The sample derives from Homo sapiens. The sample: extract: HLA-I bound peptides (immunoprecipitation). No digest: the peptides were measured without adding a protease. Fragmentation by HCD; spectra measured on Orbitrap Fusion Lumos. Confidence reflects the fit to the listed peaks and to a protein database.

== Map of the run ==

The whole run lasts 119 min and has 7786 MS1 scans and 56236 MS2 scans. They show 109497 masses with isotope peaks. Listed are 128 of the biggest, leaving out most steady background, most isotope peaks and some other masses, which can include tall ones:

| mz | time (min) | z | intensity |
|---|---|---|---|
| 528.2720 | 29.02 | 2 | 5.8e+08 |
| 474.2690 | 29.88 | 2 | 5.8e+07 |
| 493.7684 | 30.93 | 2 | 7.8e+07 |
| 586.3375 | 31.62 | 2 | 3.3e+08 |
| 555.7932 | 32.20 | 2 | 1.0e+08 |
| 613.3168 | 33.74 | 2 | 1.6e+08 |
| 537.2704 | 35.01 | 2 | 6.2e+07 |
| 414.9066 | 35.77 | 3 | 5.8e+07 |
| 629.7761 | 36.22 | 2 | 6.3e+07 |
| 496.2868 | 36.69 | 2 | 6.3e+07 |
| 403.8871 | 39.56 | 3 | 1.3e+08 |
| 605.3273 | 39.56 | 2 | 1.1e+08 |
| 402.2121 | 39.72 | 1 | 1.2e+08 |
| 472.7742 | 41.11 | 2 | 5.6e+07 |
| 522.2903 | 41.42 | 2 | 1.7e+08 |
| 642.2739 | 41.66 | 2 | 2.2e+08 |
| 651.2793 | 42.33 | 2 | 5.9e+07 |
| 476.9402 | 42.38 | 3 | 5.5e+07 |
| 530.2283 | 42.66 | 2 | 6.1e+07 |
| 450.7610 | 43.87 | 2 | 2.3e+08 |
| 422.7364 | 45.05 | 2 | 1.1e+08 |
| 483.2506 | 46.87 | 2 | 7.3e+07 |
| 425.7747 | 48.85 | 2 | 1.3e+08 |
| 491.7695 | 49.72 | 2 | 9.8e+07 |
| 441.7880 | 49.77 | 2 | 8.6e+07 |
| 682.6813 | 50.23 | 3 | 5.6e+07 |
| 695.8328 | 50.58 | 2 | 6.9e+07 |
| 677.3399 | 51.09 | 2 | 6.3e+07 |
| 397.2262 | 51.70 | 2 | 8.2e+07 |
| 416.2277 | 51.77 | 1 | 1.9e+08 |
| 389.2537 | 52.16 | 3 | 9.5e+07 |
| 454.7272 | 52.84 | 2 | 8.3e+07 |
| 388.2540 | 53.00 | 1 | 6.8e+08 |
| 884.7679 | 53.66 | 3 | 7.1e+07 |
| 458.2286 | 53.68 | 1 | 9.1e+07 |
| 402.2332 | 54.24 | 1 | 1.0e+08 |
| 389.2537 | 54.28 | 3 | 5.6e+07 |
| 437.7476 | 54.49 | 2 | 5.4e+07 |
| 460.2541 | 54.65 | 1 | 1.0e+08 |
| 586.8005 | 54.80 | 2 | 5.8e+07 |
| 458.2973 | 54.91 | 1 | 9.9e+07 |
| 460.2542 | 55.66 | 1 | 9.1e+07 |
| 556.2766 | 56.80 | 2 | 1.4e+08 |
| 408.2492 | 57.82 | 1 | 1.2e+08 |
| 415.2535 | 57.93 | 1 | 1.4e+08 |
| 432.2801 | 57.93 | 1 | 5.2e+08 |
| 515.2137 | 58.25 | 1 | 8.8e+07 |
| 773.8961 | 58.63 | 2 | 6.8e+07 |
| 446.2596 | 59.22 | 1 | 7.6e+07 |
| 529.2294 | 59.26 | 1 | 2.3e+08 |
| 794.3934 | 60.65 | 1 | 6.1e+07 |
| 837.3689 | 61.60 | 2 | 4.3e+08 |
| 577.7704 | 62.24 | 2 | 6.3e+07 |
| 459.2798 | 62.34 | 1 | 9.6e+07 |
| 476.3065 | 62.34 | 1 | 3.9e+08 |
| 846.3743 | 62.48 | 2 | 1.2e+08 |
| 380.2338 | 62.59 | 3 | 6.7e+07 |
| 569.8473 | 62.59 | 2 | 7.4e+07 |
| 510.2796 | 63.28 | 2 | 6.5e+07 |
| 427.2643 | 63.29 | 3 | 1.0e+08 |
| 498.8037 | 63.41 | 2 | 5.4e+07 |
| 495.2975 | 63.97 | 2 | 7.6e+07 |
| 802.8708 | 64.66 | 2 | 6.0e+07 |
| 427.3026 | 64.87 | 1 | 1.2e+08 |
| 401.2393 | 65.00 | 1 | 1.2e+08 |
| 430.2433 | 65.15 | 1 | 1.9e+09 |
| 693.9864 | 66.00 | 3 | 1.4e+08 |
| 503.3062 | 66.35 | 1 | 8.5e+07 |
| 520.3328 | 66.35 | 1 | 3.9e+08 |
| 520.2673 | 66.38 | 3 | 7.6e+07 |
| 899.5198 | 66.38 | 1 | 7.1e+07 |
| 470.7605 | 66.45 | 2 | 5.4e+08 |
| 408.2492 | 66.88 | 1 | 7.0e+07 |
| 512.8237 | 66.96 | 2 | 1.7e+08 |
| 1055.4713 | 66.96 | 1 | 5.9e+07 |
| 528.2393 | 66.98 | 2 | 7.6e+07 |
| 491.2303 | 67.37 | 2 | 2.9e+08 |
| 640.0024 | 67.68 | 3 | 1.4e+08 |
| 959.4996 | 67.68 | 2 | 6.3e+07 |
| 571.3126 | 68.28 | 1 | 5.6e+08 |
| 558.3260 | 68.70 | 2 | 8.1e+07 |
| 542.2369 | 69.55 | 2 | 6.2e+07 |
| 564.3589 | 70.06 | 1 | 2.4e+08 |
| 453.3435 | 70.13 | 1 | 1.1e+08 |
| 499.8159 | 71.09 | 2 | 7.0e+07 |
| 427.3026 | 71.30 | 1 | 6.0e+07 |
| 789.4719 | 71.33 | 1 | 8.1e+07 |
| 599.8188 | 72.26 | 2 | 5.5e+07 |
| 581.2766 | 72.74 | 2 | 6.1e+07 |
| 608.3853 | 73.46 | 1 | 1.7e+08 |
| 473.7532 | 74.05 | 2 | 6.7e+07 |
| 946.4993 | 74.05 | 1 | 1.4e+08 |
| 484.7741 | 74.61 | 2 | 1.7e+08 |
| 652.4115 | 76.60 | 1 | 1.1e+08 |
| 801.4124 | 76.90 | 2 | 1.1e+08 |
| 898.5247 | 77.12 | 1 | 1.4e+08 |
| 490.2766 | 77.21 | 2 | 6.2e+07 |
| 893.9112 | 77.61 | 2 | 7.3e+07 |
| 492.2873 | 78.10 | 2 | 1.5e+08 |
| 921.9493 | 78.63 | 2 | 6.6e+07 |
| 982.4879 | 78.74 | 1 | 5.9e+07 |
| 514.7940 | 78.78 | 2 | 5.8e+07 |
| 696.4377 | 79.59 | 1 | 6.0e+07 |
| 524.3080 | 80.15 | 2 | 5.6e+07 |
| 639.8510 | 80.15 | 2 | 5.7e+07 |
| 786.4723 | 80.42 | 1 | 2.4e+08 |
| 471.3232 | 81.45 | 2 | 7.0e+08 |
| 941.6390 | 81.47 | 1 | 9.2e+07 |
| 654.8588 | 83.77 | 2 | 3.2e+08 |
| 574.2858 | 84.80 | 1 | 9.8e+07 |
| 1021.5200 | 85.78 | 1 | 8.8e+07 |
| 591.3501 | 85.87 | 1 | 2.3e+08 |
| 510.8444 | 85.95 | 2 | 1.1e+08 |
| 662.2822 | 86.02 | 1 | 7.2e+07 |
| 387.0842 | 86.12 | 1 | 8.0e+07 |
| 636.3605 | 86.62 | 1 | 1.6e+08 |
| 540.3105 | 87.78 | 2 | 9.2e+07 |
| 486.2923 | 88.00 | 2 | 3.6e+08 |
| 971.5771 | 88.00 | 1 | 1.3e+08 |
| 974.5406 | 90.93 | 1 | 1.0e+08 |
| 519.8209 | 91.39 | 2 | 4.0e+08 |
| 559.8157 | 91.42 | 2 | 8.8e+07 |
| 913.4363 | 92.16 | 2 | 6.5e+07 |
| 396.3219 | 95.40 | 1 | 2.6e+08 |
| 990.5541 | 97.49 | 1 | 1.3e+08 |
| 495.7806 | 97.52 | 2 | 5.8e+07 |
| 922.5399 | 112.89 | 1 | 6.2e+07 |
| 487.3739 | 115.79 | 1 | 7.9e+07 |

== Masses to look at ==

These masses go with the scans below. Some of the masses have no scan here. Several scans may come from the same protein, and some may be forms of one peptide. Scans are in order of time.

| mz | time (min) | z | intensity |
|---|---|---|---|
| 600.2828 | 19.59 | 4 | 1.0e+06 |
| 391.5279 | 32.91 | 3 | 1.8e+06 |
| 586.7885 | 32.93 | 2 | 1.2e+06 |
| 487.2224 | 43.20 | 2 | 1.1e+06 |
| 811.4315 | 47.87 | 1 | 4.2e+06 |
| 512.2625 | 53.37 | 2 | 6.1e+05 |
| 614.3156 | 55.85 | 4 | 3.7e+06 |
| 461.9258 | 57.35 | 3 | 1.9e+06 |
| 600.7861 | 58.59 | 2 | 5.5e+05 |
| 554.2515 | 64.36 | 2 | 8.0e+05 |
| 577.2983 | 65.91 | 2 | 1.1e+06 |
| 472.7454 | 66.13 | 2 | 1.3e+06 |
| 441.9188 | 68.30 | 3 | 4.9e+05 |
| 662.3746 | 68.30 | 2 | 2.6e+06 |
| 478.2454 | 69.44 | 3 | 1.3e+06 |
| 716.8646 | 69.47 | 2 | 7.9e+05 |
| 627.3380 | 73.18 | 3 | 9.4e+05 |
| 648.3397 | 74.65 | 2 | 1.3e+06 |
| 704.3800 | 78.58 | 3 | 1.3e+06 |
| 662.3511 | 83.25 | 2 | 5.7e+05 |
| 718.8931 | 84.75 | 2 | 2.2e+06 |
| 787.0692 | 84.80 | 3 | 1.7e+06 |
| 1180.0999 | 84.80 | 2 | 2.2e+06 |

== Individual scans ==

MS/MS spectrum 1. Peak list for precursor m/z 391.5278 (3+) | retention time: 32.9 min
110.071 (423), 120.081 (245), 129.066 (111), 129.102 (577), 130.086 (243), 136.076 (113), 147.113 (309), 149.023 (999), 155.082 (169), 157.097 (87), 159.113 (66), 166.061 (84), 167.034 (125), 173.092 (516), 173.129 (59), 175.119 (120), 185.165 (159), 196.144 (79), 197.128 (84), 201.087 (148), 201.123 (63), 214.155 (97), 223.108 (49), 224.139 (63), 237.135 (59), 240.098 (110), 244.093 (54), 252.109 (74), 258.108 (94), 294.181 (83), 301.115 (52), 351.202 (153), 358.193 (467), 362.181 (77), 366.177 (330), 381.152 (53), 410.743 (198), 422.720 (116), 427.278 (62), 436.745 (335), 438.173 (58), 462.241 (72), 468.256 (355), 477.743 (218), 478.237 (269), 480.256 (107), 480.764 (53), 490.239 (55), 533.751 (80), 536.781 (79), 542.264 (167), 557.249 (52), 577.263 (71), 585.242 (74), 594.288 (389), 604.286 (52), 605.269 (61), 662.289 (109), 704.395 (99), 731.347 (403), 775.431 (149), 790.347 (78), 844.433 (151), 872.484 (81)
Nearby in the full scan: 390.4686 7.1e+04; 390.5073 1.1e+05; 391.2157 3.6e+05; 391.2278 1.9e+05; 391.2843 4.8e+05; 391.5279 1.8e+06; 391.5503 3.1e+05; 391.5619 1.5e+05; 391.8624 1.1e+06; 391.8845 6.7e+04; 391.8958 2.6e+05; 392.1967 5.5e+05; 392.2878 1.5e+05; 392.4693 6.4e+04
Best match: AEQLHNEGFK
Estimated confidence: 99%
Protein: Carbamoyl-phosphate synthase [ammonia], mitochondrial (CPS1, P31327)
Peak assignments:
- 110.07: H immonium
- 120.08: F immonium
- 129.10: y1-H2O
- 130.09: y1-NH3
- 147.11: y1
- 173.09: a2
- 201.09: b2
- 240.10: int(EQ-H2O)
- 244.09: int(NE)
- 252.11: int(HN)
- 258.11: int(EQ)
- 294.18: y2
- 301.12: int(NEG)
- 351.20: y3
- 366.18: y6^2
- 381.15: int(HNE)
- 422.72: y7^2
- 438.17: int(HNEG)
- 477.74: y8-H2O^2
- 478.24: y8-NH3^2
- 542.26: y9-H2O^2
- 577.26: y5-NH3
- 594.29: y5
- 731.35: y6
- 844.43: y7

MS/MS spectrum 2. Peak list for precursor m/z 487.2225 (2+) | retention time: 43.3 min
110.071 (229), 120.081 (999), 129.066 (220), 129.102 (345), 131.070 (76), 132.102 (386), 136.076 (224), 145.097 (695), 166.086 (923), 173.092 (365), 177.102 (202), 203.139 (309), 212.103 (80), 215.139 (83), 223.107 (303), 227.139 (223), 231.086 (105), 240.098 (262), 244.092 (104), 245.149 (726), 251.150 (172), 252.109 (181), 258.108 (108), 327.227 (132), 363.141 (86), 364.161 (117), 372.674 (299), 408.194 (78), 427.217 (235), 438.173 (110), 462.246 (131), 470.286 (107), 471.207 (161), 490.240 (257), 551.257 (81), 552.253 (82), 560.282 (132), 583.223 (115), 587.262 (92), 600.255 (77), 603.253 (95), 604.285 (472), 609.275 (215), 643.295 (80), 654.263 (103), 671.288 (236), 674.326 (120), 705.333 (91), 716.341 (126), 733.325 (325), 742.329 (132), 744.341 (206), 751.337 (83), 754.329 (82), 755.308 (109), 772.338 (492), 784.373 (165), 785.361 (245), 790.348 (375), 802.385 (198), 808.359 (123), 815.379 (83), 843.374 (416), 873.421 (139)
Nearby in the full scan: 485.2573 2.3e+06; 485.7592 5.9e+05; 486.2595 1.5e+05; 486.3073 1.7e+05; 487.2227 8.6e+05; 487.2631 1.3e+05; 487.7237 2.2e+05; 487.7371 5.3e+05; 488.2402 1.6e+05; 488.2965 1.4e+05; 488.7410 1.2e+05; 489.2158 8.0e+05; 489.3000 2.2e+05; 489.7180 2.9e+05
Best match: EQLHNEGF
Estimated confidence: 98%
Protein: Carbamoyl-phosphate synthase [ammonia], mitochondrial (CPS1, P31327)
Peak assignments:
- 110.07: H immonium
- 120.08: F immonium
- 166.09: y1
- 223.11: y2
- 240.10: b2-H2O
- 258.11: b2
- 438.17: int(HNEG)
- 490.24: b4-H2O
- 603.25: y5
- 604.29: b5-H2O
- 716.34: y6
- 733.33: b6-H2O
- 751.34: b6
- 790.35: b7-H2O
- 808.36: b7
Another precursor seems to contribute: TAQNHGYAL/2 at m/z 487.74, with y1 132.10, b2 173.09, y2 203.14, b5 552.25, y5 560.28, b6 609.28, y6 674.33, b7 772.34, y7 802.39, b8 843.37, y8 873.42

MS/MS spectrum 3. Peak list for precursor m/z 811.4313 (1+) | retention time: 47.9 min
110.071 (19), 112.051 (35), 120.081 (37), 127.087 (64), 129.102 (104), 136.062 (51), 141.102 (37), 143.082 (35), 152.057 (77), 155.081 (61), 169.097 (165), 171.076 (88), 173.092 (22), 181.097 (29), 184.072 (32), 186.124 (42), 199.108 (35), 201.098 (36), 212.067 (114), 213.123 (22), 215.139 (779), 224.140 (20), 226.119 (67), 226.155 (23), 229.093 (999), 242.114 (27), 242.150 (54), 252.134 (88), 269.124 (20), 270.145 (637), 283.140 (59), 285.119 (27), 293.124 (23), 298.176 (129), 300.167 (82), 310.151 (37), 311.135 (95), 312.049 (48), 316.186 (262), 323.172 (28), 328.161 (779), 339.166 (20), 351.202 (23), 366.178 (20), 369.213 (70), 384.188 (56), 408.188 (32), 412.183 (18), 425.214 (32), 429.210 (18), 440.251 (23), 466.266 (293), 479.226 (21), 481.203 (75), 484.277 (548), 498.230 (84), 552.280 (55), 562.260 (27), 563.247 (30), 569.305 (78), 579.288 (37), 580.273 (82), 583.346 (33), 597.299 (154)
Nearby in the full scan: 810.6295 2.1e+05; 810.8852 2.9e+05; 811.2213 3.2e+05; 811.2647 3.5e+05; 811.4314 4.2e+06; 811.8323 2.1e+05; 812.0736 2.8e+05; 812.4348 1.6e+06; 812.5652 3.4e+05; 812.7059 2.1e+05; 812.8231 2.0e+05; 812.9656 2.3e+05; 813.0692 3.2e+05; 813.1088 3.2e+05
Best match: NNVPATPV
Estimated confidence: 99%
Protein: Carbamoyl-phosphate synthase [ammonia], mitochondrial (CPS1, P31327)
Peak assignments:
- 141.10: int(PA-CO)
- 155.08: int(AT-H2O)
- 169.10: int(PA)
- 173.09: int(AT)
- 181.10: int(TP-H2O)
- 199.11: int(TP)
- 201.10: a2
- 215.14: y2
- 229.09: b2
- 252.13: int(PAT-H2O)
- 270.15: int(PAT)
- 298.18: y3-H2O
- 300.17: a3
- 316.19: y3
- 328.16: b3
- 369.21: y4-H2O
- 408.19: b4-NH3
- 425.21: b4
- 466.27: y5-H2O
- 479.23: b5-NH3
- 484.28: y5
- 569.31: a6
- 579.29: b6-H2O
- 580.27: b6-NH3
- 583.35: y6
- 597.30: b6

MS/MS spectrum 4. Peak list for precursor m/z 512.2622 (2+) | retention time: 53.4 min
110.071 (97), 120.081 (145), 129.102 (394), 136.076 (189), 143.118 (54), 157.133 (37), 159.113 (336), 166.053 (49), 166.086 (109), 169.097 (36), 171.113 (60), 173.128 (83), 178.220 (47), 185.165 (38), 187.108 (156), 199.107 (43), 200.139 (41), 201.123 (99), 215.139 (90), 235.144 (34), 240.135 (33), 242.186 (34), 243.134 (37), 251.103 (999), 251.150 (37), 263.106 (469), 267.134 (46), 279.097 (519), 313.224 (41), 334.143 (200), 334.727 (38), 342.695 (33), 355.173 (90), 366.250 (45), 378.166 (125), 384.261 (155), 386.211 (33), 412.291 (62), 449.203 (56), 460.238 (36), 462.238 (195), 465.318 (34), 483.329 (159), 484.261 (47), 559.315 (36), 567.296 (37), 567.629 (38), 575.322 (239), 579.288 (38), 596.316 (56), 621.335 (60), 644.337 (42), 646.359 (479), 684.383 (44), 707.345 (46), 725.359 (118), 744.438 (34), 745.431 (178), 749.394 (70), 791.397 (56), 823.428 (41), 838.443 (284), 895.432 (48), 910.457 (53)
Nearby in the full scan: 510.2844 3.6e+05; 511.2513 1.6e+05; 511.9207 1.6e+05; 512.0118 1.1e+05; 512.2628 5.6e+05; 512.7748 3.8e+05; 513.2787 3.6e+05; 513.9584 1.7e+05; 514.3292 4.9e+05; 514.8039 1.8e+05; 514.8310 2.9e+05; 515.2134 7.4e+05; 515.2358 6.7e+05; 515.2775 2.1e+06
Best match: DYVAIKAPM(ox)
Estimated confidence: 99%
Protein: Carbamoyl-phosphate synthase [ammonia], mitochondrial (CPS1, P31327)
Peak assignments:
- 136.08: Y immonium
- 143.12: int(VA-CO)
- 166.05: y1
- 169.10: int(AP)
- 171.11: int(VA)
- 199.11: y2-CH4SO
- 200.14: int(KA)
- 242.19: int(IK)
- 251.10: a2
- 263.11: y2
- 279.10: b2
- 313.22: int(AIK)
- 334.14: y3
- 378.17: b3
- 384.26: int(AIKA)
- 412.29: int(VAIK)
- 449.20: b4
- 462.24: y4
- 575.32: y5
- 646.36: y6
- 745.43: y7

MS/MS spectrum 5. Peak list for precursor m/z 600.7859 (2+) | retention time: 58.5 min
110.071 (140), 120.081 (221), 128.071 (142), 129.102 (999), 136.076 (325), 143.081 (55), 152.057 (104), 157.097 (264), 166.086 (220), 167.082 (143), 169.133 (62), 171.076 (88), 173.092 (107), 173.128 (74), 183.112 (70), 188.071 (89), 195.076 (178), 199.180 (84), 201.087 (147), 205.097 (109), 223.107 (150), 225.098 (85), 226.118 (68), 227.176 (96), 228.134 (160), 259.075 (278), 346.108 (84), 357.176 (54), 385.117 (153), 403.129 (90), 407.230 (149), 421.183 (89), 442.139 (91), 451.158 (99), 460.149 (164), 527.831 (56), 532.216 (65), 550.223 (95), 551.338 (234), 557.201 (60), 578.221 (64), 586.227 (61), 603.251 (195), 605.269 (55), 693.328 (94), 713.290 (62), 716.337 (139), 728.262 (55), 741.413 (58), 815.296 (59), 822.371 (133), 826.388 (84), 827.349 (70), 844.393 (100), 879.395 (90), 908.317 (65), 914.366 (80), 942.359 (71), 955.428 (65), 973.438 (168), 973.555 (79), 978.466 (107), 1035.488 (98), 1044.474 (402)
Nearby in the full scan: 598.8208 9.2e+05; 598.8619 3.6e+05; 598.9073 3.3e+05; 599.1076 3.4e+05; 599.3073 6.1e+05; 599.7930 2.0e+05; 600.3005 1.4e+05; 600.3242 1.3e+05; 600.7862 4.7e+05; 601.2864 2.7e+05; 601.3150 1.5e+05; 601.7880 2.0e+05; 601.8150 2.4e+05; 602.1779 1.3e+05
Compared with scan 2, the neutral mass is about 227.13 Da heavier. Recurring here: scan 2's y1, y2, y5 and y6. Shifted by that mass: scan 2's b6 to 978.47 (b9 here), b7 to 1035.49 (b10 here).
Best match: GVAEQLHNEGF
Estimated confidence: 99%
Protein: Carbamoyl-phosphate synthase [ammonia], mitochondrial (CPS1, P31327)
Peak assignments:
- 110.07: H immonium
- 120.08: F immonium
- 129.10: a2
- 157.10: b2
- 166.09: y1
- 173.09: int(AE-CO)
- 201.09: int(AE)
- 205.10: y2-H2O
- 223.11: y2
- 228.13: b3
- 357.18: b4
- 586.23: y5-NH3
- 603.25: y5
- 716.34: y6
- 826.39: y7-H2O
- 844.39: y7
- 955.43: y8-H2O
- 973.44: y8
- 978.47: b9
- 1035.49: b10
- 1044.47: y9

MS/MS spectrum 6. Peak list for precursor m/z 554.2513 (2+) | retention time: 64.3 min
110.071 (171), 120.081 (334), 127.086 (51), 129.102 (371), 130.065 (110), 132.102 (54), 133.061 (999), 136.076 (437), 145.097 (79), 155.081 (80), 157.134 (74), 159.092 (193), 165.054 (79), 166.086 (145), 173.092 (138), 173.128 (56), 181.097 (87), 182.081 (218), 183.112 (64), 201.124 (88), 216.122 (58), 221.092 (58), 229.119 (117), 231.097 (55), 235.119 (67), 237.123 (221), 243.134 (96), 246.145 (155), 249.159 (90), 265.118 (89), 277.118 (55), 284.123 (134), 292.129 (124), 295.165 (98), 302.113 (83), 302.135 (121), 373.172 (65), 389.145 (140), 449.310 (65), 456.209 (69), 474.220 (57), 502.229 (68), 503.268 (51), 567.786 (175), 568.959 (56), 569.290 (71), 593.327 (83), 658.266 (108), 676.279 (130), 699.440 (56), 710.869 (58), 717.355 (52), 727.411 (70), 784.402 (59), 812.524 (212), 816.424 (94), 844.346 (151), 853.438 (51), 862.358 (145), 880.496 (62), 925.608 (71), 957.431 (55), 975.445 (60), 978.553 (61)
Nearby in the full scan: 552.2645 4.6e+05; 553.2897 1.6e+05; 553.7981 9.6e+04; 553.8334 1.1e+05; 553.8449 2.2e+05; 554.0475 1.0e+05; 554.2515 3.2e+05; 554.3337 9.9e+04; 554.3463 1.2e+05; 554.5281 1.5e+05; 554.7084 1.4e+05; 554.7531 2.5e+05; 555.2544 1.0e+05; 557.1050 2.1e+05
Best match: ATEATSDWLN
Estimated confidence: 99%
Protein: Carbamoyl-phosphate synthase [ammonia], mitochondrial (CPS1, P31327)
Peak assignments:
- 133.06: y1
- 145.10: a2
- 155.08: b2-H2O
- 159.09: W immonium
- 173.09: b2
- 229.12: y2-NH3
- 246.15: y2
- 284.12: b3-H2O
- 302.14: b3
- 373.17: b4
- 389.15: int(SDW)
- 456.21: b5-H2O
- 474.22: b5
- 502.23: int(SDWL)
- 658.27: b7-H2O
- 676.28: b7
- 844.35: b8-H2O
- 862.36: b8
- 957.43: b9-H2O
- 975.45: b9

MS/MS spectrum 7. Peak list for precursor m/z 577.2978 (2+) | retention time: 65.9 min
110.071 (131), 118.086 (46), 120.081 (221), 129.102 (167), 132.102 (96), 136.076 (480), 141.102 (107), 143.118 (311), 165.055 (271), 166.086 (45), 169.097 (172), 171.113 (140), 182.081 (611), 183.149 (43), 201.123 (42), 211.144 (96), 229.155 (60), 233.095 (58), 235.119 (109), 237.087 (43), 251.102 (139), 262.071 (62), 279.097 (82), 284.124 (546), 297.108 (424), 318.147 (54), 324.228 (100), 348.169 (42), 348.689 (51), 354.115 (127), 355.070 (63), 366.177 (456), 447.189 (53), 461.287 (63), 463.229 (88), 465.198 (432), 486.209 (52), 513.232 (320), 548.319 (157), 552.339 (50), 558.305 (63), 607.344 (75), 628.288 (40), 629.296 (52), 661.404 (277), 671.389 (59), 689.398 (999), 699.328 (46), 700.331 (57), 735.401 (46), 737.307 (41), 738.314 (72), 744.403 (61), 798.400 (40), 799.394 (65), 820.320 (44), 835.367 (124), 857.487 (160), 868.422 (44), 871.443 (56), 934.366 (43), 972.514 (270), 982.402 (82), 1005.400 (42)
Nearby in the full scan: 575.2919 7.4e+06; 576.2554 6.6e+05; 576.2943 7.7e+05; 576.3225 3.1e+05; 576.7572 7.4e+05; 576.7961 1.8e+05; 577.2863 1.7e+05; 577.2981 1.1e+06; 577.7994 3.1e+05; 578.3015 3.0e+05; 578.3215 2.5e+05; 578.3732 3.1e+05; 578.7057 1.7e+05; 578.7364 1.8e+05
Best match: LDHPIIPADY
Estimated confidence: 99%
Protein: Carbamoyl-phosphate synthase [ammonia], mitochondrial (CPS1, P31327)
Peak assignments:
- 110.07: H immonium
- 136.08: Y immonium
- 141.10: int(PA-CO)
- 169.10: int(PA)
- 182.08: y1
- 183.15: int(PI-CO)
- 201.12: a2
- 211.14: int(PI)
- 235.12: int(HP)
- 279.10: y2-H2O
- 284.12: int(PAD)
- 297.11: y2
- 324.23: int(PII)
- 348.17: b3-H2O
- 366.18: b3
- 447.19: y4-H2O
- 461.29: int(HPII)
- 463.23: b4
- 465.20: y4
- 558.31: b5-H2O
- 607.34: int(PIIPAD)
- 661.40: a6
- 671.39: b6-H2O
- 689.40: b6
- 857.49: b8
- 972.51: b9

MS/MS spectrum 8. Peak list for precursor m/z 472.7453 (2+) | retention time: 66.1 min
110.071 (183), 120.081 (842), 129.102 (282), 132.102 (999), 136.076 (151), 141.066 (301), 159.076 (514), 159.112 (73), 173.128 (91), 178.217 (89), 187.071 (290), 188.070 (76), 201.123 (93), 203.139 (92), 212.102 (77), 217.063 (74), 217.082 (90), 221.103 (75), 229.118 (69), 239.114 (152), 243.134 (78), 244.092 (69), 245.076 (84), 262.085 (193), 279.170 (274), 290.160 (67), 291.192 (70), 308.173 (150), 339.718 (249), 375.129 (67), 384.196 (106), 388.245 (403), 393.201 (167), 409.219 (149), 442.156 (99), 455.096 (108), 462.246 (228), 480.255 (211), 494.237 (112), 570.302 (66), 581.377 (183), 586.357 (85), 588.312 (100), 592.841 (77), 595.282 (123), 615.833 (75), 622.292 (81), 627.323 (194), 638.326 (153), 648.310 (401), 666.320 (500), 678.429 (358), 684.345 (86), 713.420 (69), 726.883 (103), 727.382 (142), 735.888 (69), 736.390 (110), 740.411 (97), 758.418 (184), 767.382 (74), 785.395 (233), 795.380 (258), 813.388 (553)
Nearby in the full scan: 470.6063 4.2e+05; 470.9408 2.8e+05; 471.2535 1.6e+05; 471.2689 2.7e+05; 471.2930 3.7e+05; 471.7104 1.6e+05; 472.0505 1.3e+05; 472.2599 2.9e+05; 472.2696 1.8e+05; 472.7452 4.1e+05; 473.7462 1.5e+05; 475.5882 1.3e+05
Best match: GEGIHTAFL
Estimated confidence: 99%
Protein: Carbamoyl-phosphate synthase [ammonia], mitochondrial (CPS1, P31327)
Peak assignments:
- 110.07: H immonium
- 120.08: F immonium
- 132.10: y1
- 159.08: a2
- 187.07: b2
- 221.10: int(HT-H2O)
- 239.11: int(HT)
- 244.09: b3
- 279.17: y2
- 308.17: int(GIH)
- 409.22: int(GIHT)
- 494.24: b5
- 570.30: y5-H2O
- 588.31: y5
- 595.28: b6
- 638.33: a7
- 648.31: b7-H2O
- 666.32: b7
- 740.41: y7-H2O
- 758.42: y7
- 785.40: a8
- 795.38: b8-H2O
- 813.39: b8

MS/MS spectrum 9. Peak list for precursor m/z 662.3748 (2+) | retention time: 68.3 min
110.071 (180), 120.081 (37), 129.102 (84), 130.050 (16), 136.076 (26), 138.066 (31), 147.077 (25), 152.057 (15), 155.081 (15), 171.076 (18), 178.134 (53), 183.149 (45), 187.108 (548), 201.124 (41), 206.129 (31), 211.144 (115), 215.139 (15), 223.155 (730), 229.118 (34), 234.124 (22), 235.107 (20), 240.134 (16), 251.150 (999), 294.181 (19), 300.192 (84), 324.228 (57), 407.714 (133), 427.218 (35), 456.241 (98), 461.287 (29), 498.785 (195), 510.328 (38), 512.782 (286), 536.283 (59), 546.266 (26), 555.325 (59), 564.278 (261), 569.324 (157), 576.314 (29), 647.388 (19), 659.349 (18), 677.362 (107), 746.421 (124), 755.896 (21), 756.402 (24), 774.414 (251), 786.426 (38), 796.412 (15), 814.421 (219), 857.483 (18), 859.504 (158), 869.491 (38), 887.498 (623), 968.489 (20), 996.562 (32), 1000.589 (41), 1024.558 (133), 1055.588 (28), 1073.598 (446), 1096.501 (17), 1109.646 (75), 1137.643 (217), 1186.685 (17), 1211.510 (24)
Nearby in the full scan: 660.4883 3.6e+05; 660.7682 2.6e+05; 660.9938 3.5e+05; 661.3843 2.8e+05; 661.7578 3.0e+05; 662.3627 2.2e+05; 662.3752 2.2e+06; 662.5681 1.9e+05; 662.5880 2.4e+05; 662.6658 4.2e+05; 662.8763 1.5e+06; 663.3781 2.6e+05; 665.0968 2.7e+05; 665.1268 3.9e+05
Best match: HLPTLDHPIIPA
Estimated confidence: 90%
Alternatives: HLPTDLHPIIPA, 5%
The order of two neighbouring residues is in doubt.
Protein: Carbamoyl-phosphate synthase [ammonia], mitochondrial (CPS1, P31327)
Peak assignments (first sequence):
- 110.07: H immonium
- 183.15: int(LP-CO)
- 187.11: y2
- 201.12: int(LD-CO)
- 211.14: int(LP)
- 215.14: int(TL)
- 223.16: a2
- 229.12: int(LD)
- 251.15: b2
- 300.19: y3
- 324.23: int(PII)
- 407.71: b7^2
- 427.22: int(PTLD)
- 456.24: b8^2
- 461.29: int(HPII)
- 510.33: y5
- 512.78: b9^2
- 564.28: int(PTLDH)
- 569.32: b10^2
- 647.39: y6
- 659.35: b6-H2O
- 677.36: b6
- 786.43: a7
- 796.41: b7-H2O
- 814.42: b7
- 857.48: y8-H2O
- 996.56: a9
- 1024.56: b9
- 1055.59: y10-H2O
- 1073.60: y10
- 1109.65: a10
- 1137.64: b10
- 1186.69: y11

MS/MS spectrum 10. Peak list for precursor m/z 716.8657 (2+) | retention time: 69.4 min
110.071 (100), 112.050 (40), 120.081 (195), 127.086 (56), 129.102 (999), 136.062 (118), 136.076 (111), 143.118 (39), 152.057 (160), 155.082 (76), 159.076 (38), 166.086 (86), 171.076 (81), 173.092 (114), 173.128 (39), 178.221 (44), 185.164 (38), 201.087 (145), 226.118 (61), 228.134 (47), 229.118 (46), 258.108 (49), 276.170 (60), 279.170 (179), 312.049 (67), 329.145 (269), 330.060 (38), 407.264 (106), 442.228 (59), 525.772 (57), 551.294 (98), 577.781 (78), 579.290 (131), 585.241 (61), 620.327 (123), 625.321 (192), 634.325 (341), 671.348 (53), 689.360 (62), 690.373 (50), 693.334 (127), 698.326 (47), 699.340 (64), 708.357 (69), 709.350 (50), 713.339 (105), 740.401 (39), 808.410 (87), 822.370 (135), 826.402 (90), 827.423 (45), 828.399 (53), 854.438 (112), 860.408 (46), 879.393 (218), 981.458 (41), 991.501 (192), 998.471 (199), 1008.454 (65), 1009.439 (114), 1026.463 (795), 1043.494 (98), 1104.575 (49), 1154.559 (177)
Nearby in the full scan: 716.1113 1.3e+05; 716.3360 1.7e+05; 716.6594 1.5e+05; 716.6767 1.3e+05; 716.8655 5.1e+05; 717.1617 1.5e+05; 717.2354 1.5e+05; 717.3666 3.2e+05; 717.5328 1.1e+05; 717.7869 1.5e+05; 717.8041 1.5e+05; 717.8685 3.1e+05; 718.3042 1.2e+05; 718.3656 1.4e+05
Compared with scan 1, the neutral mass is about 260.16 Da heavier. Recurring here: scan 1's b2. Moved by the same mass: that scan's y1 to 407.26 (y3 here), y5 to 854.44 (y7 here), y6 to 991.50 (y8 here), y7 to 1104.58 (y9 here).
Best match: AEQLHNEGFKLF
Estimated confidence: 99%
Protein: Carbamoyl-phosphate synthase [ammonia], mitochondrial (CPS1, P31327)
Peak assignments:
- 110.07: H immonium
- 120.08: F immonium
- 166.09: y1
- 173.09: a2
- 201.09: b2
- 258.11: int(EQ)
- 276.17: int(FK)
- 279.17: y2
- 329.15: b3
- 407.26: y3
- 442.23: b4
- 551.29: a5
- 577.78: b10^2
- 579.29: b5
- 625.32: b11-H2O^2
- 634.33: b11^2
- 693.33: b6
- 708.36: p-NH3^2
- 740.40: y6
- 822.37: b7
- 854.44: y7
- 879.39: b8
- 991.50: y8
- 998.47: a9
- 1008.45: b9-H2O
- 1009.44: b9-NH3
- 1026.46: b9
- 1104.58: y9
- 1154.56: b10

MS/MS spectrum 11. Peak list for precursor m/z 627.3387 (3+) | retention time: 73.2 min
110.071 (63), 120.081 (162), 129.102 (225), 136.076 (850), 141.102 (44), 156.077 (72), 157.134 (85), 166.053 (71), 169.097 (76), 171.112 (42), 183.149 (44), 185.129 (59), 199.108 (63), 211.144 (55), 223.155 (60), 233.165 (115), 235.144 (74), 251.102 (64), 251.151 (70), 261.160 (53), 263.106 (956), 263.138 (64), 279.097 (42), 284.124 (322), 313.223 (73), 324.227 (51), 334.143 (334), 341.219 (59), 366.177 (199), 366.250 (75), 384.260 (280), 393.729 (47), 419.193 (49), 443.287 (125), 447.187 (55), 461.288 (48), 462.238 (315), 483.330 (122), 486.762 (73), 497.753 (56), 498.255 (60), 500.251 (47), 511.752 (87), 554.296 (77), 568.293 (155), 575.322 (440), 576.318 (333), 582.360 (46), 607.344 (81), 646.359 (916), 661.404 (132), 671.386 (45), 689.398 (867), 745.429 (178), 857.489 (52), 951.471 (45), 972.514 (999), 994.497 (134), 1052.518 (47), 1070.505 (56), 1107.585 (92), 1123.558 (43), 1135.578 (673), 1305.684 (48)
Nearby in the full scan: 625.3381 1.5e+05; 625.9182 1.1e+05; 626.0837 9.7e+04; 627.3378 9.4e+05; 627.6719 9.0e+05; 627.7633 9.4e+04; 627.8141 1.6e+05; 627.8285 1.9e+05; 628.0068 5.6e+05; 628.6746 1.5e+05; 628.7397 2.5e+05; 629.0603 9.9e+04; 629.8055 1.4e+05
Against scan 4, this peptide measures about 856.48 Da heavier. The peaks in common include scan 4's y1, y2, y3, y4, y5, y6 and y7. Moved by the same mass: that scan's b2 to 1135.58 (b10 here), b4 to 1305.68 (b12 here).
Best match: LDHPIIPADYVAIKAPM(ox)
Estimated confidence: 99%
Protein: Carbamoyl-phosphate synthase [ammonia], mitochondrial (CPS1, P31327)
Peak assignments:
- 110.07: H immonium
- 136.08: Y immonium
- 141.10: int(PA-CO)
- 157.13: int(AI-CO)
- 166.05: y1
- 169.10: int(PA)
- 171.11: int(VA)
- 183.15: int(PI-CO)
- 185.13: int(AI)
- 199.11: y2-CH4SO
- 211.14: int(PI)
- 235.14: int(YV-CO)
- 251.10: int(DY-CO)
- 263.11: y2
- 263.14: int(YV)
- 279.10: int(DY)
- 284.12: int(PAD)
- 313.22: int(AIK)
- 324.23: int(PII)
- 334.14: y3
- 366.18: b3
- 384.26: int(AIKA)
- 393.73: b7^2
- 447.19: int(PADY)
- 461.29: int(HPII)
- 462.24: y4
- 486.76: b9^2
- 568.29: b10^2
- 575.32: y5
- 576.32: b5
- 582.36: y6-CH4SO
- 607.34: int(PIIPAD)
- 646.36: y6
- 661.40: a6
- 671.39: b6-H2O
- 689.40: b6
- 745.43: y7
- 857.49: b8
- 972.51: b9
- 1107.59: a10
- 1135.58: b10
- 1305.68: b12

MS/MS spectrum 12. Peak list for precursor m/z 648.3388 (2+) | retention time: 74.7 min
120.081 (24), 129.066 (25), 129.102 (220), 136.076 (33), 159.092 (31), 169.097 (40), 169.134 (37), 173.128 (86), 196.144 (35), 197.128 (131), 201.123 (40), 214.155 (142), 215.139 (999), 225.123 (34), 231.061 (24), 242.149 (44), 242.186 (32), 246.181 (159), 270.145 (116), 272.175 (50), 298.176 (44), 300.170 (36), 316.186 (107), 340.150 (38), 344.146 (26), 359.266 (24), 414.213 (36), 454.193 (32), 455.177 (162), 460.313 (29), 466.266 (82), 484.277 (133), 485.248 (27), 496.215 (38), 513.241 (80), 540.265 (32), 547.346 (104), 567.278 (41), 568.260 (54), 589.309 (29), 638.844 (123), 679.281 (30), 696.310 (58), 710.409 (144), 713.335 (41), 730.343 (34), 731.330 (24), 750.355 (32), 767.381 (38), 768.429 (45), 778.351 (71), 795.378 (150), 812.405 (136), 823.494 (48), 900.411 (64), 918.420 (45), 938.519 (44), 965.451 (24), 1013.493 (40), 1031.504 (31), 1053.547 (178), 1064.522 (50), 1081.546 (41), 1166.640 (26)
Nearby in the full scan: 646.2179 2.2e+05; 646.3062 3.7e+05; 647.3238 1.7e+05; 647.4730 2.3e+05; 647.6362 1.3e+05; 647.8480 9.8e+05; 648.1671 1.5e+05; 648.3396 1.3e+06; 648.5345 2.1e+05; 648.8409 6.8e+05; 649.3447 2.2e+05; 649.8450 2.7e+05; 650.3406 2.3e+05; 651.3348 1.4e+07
Compared with scan 3, the neutral mass is about 484.24 Da heavier. The peaks in common include scan 3's y2, y3 and y5. Moved by the same mass: scan 3's b2 to 713.34 (b6 here), b3 to 812.41 (b7 here), b6 to 1081.55 (b10 here).
Best match: WLNANNVPATPV
Estimated confidence: 99%
Protein: Carbamoyl-phosphate synthase [ammonia], mitochondrial (CPS1, P31327)
Peak assignments:
- 159.09: W immonium
- 169.10: int(PA)
- 197.13: y2-H2O
- 215.14: y2
- 270.15: int(PAT)
- 272.18: a2
- 298.18: y3-H2O
- 300.17: b2
- 316.19: y3
- 414.21: b3
- 466.27: y5-H2O
- 484.28: y5
- 485.25: b4
- 696.31: b6-NH3
- 713.34: b6
- 795.38: b7-NH3
- 812.41: b7
- 1064.52: b10-NH3
- 1081.55: b10
Another precursor seems to contribute: QIDDLYSTIKV/2 at m/z 647.85, with b2 242.15, y2 246.18, y3 359.27, y4 460.31, y5 547.35, y6 710.41, y7 823.49, y8 938.52, y9 1053.55

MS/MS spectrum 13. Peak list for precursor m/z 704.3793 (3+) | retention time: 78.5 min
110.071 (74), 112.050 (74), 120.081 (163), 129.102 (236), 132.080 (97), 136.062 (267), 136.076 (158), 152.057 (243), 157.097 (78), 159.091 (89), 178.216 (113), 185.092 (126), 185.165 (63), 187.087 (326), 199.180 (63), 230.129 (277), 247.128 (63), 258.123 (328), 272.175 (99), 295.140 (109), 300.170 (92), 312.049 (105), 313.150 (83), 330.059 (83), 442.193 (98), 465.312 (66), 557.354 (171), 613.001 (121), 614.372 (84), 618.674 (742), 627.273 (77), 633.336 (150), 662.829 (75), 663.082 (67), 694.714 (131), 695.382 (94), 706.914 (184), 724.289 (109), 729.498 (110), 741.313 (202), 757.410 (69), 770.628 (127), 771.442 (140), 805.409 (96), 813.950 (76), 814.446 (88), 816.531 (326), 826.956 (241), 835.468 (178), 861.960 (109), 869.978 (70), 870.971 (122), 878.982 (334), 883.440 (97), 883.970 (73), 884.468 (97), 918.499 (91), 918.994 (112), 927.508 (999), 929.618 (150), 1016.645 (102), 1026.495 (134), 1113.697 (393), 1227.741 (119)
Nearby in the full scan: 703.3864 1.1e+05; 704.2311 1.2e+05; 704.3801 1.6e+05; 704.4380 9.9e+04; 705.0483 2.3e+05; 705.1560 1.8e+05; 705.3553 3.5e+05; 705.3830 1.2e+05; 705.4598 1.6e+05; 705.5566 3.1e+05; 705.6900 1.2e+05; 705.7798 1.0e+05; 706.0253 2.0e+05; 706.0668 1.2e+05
Best match: AWPSQEGQNPSLSSIRKLI
Estimated confidence: 99%
Protein: Carbamoyl-phosphate synthase [ammonia], mitochondrial (CPS1, P31327)
Peak assignments:
- 157.10: int(PS-CO)
- 159.09: W immonium
- 185.09: int(PS)
- 230.13: a2
- 258.12: b2
- 295.14: int(PSQ-H2O)
- 313.15: int(PSQ)
- 442.19: int(PSQE)
- 465.31: y8^2
- 557.35: y10^2
- 614.37: y11^2
- 618.67: y17^3
- 627.27: int(PSQEGQ)
- 706.91: y13^2
- 729.50: y6
- 771.44: y14^2
- 816.53: y7
- 826.96: y15-NH3^2
- 835.47: y15^2
- 869.98: y16-H2O^2
- 878.98: y16^2
- 918.50: y17-H2O^2
- 918.99: y17-NH3^2
- 927.51: y17^2
- 929.62: y8
- 1016.65: y9
- 1113.70: y10
- 1227.74: y11

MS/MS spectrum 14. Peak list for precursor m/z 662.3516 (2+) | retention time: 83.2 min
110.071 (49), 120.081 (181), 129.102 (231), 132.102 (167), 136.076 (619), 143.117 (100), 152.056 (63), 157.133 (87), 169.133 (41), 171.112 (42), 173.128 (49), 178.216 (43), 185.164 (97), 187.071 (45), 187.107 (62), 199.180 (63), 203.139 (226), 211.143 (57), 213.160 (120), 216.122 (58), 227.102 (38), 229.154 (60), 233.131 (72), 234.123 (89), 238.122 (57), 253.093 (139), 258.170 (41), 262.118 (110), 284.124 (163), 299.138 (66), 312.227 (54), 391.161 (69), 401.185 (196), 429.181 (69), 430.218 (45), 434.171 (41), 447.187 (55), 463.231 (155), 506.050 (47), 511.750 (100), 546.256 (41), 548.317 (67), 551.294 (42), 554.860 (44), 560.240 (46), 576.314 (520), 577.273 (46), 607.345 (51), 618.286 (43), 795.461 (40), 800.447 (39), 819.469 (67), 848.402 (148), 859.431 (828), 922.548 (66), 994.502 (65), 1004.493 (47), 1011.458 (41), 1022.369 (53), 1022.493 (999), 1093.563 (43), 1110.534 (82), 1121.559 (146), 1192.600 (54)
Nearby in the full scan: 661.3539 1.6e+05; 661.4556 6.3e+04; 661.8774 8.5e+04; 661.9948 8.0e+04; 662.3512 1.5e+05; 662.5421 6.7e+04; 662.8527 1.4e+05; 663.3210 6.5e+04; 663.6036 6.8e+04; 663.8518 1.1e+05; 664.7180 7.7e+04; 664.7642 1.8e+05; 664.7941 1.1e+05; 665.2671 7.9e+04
Best match: DHPIIPADYVAI
Estimated confidence: 99%
Protein: Carbamoyl-phosphate synthase [ammonia], mitochondrial (CPS1, P31327)
Peak assignments:
- 110.07: H immonium
- 132.10: y1
- 136.08: Y immonium
- 143.12: int(VA-CO)
- 171.11: int(VA)
- 187.07: int(AD)
- 203.14: y2
- 211.14: int(PI)
- 253.09: b2
- 284.12: int(PAD)
- 430.22: b8^2
- 447.19: int(PADY)
- 463.23: b4
- 511.75: b9^2
- 546.26: int(PADYV)
- 548.32: a5
- 576.31: b5
- 607.35: int(PIIPAD)
- 859.43: b8
- 994.50: a9
- 1022.49: b9
- 1093.56: a10
- 1121.56: b10
- 1192.60: b11

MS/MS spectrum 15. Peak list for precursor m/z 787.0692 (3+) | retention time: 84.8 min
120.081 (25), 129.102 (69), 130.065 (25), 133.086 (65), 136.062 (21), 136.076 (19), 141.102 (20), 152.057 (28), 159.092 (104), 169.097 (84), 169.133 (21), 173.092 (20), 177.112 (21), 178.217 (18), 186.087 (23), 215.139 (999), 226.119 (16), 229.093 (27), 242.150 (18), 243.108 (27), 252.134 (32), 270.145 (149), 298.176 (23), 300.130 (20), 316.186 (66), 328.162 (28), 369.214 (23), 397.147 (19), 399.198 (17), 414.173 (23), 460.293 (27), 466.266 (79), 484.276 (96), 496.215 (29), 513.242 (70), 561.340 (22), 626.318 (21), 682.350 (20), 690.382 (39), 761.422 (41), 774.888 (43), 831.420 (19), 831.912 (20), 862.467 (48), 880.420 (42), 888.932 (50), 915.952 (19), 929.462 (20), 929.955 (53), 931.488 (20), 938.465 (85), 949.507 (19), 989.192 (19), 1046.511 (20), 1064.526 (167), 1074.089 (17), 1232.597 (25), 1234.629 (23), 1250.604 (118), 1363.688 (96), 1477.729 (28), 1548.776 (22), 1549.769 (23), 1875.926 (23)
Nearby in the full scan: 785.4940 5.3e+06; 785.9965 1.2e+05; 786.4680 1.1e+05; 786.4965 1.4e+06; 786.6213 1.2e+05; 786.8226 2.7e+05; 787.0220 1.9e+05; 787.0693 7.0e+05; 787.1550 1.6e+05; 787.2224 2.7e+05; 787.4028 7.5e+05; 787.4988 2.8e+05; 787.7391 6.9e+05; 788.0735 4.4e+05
Relative to scan 12, the neutral mass is about 1063.52 Da heavier. Recurring here: that scan's y2, y3 and y5. Shifted by that mass: scan 12's b2 to 1363.69 (b12 here), b3 to 1477.73 (b13 here), b4 to 1548.78 (b14 here), b7 to 1875.93 (b17 here).
Best match: KLFATEATSDWLNANNVPATPV
Estimated confidence: 99%
Protein: Carbamoyl-phosphate synthase [ammonia], mitochondrial (CPS1, P31327)
Peak assignments:
- 120.08: F immonium
- 141.10: int(PA-CO)
- 159.09: W immonium
- 169.10: int(PA)
- 173.09: int(AT)
- 186.09: int(NA)
- 215.14: y2
- 229.09: int(NN)
- 252.13: int(PAT-H2O)
- 270.15: int(PAT)
- 298.18: y3-H2O
- 300.13: int(NAN)
- 316.19: y3
- 328.16: int(NNV)
- 369.21: y4-H2O
- 399.20: int(ANNV)
- 414.17: int(NANN)
- 460.29: b4
- 466.27: y5-H2O
- 484.28: y5
- 561.34: b5
- 682.35: b12^2
- 690.38: b6
- 761.42: b7
- 774.89: b14^2
- 831.91: b15^2
- 862.47: b8
- 880.42: b16-NH3^2
- 888.93: b16^2
- 929.46: b17-H2O^2
- 929.96: b17-NH3^2
- 931.49: b9-H2O
- 938.47: b17^2
- 949.51: b9
- 1046.51: b10-H2O
- 1064.53: b10
- 1232.60: b11-H2O
- 1250.60: b11
- 1363.69: b12
- 1477.73: b13
- 1548.78: b14
- 1549.77: b14 13C
- 1875.93: b17

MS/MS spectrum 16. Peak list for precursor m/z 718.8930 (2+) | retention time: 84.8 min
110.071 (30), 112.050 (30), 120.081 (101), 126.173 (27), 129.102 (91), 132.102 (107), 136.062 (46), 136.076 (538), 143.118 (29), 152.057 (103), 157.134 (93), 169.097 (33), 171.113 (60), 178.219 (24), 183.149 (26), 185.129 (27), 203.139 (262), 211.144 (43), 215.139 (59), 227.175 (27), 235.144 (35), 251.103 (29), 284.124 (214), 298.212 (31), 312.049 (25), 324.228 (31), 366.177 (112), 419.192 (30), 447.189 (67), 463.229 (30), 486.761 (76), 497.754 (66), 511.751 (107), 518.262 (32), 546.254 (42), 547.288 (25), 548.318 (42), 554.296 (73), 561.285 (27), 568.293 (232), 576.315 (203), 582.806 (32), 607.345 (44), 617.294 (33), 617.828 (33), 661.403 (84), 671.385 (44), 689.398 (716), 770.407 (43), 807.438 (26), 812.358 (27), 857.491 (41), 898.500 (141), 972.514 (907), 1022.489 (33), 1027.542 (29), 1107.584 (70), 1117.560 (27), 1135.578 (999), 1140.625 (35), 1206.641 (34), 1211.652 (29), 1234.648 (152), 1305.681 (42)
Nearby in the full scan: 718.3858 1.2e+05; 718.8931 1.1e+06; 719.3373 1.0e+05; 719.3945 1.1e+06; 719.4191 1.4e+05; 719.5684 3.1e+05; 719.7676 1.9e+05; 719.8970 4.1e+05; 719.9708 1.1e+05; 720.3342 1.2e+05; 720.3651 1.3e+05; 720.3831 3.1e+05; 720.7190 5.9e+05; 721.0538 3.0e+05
Relative to scan 14, the neutral mass is about 113.08 Da heavier. Shared peaks include that scan's y1 and y2. Shifted by that mass, divided by the ion's charge: scan 14's b2 to 366.18 (b3 here), b4 to 576.32 (b5 here), b5 to 689.40 (b6 here), b8 to 972.51 (b9 here), b8^2 to 486.76 (b9^2 here).
Best match: LDHPIIPADYVAI
Estimated confidence: 99%
Protein: Carbamoyl-phosphate synthase [ammonia], mitochondrial (CPS1, P31327)
Peak assignments:
- 110.07: H immonium
- 132.10: y1
- 136.08: Y immonium
- 143.12: int(VA-CO)
- 169.10: int(PA)
- 171.11: int(VA)
- 183.15: int(PI-CO)
- 185.13: y2-H2O
- 203.14: y2
- 211.14: int(PI)
- 227.18: int(II)
- 284.12: int(PAD)
- 324.23: int(PII)
- 366.18: b3
- 447.19: int(PADY)
- 463.23: b4
- 486.76: b9^2
- 546.25: int(PADYV)
- 548.32: a5
- 568.29: b10^2
- 576.32: b5
- 607.35: int(PIIPAD)
- 617.29: int(PADYVA)
- 617.83: b11^2
- 661.40: a6
- 671.39: b6-H2O
- 689.40: b6
- 857.49: b8
- 972.51: b9
- 1107.58: a10
- 1117.56: b10-H2O
- 1135.58: b10
- 1234.65: b11
- 1305.68: b12

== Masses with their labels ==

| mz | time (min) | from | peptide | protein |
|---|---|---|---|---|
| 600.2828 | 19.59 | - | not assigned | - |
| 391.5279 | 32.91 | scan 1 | AEQLHNEGFK | CPS1 |
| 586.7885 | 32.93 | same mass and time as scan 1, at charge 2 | AEQLHNEGFK | CPS1 |
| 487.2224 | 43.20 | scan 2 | EQLHNEGF | CPS1 |
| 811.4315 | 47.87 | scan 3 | NNVPATPV | CPS1 |
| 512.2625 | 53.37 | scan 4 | DYVAIKAPM(ox) | CPS1 |
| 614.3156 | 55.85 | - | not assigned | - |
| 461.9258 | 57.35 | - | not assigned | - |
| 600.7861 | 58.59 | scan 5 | GVAEQLHNEGF | CPS1 |
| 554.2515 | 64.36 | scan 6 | ATEATSDWLN | CPS1 |
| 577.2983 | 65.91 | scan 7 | LDHPIIPADY | CPS1 |
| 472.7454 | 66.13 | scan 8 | GEGIHTAFL | CPS1 |
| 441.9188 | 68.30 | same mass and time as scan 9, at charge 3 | HLPTLDHPIIPA | CPS1 |
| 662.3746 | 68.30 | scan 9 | HLPTLDHPIIPA | CPS1 |
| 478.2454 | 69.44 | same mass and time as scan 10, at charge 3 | AEQLHNEGFKLF | CPS1 |
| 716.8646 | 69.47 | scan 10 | AEQLHNEGFKLF | CPS1 |
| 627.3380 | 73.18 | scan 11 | LDHPIIPADYVAIKAPM(ox) | CPS1 |
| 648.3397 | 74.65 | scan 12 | WLNANNVPATPV | CPS1 |
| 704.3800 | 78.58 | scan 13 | AWPSQEGQNPSLSSIRKLI | CPS1 |
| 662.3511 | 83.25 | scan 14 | DHPIIPADYVAI | CPS1 |
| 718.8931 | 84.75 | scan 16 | LDHPIIPADYVAI | CPS1 |
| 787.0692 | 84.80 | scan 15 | KLFATEATSDWLNANNVPATPV | CPS1 |
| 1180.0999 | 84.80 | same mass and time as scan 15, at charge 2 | KLFATEATSDWLNANNVPATPV | CPS1 |

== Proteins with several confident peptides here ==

- Scans 1, 2, 3, 4, 5, 6, 7, 8, 9, 10, 11, 12, 13, 14, 15 and 16: 16 peptides of Carbamoyl-phosphate synthase [ammonia], mitochondrial (CPS1, P31327). These scans cover residues 1292-1312, 1339-1347 and 1376-1427 of its 1500 residues.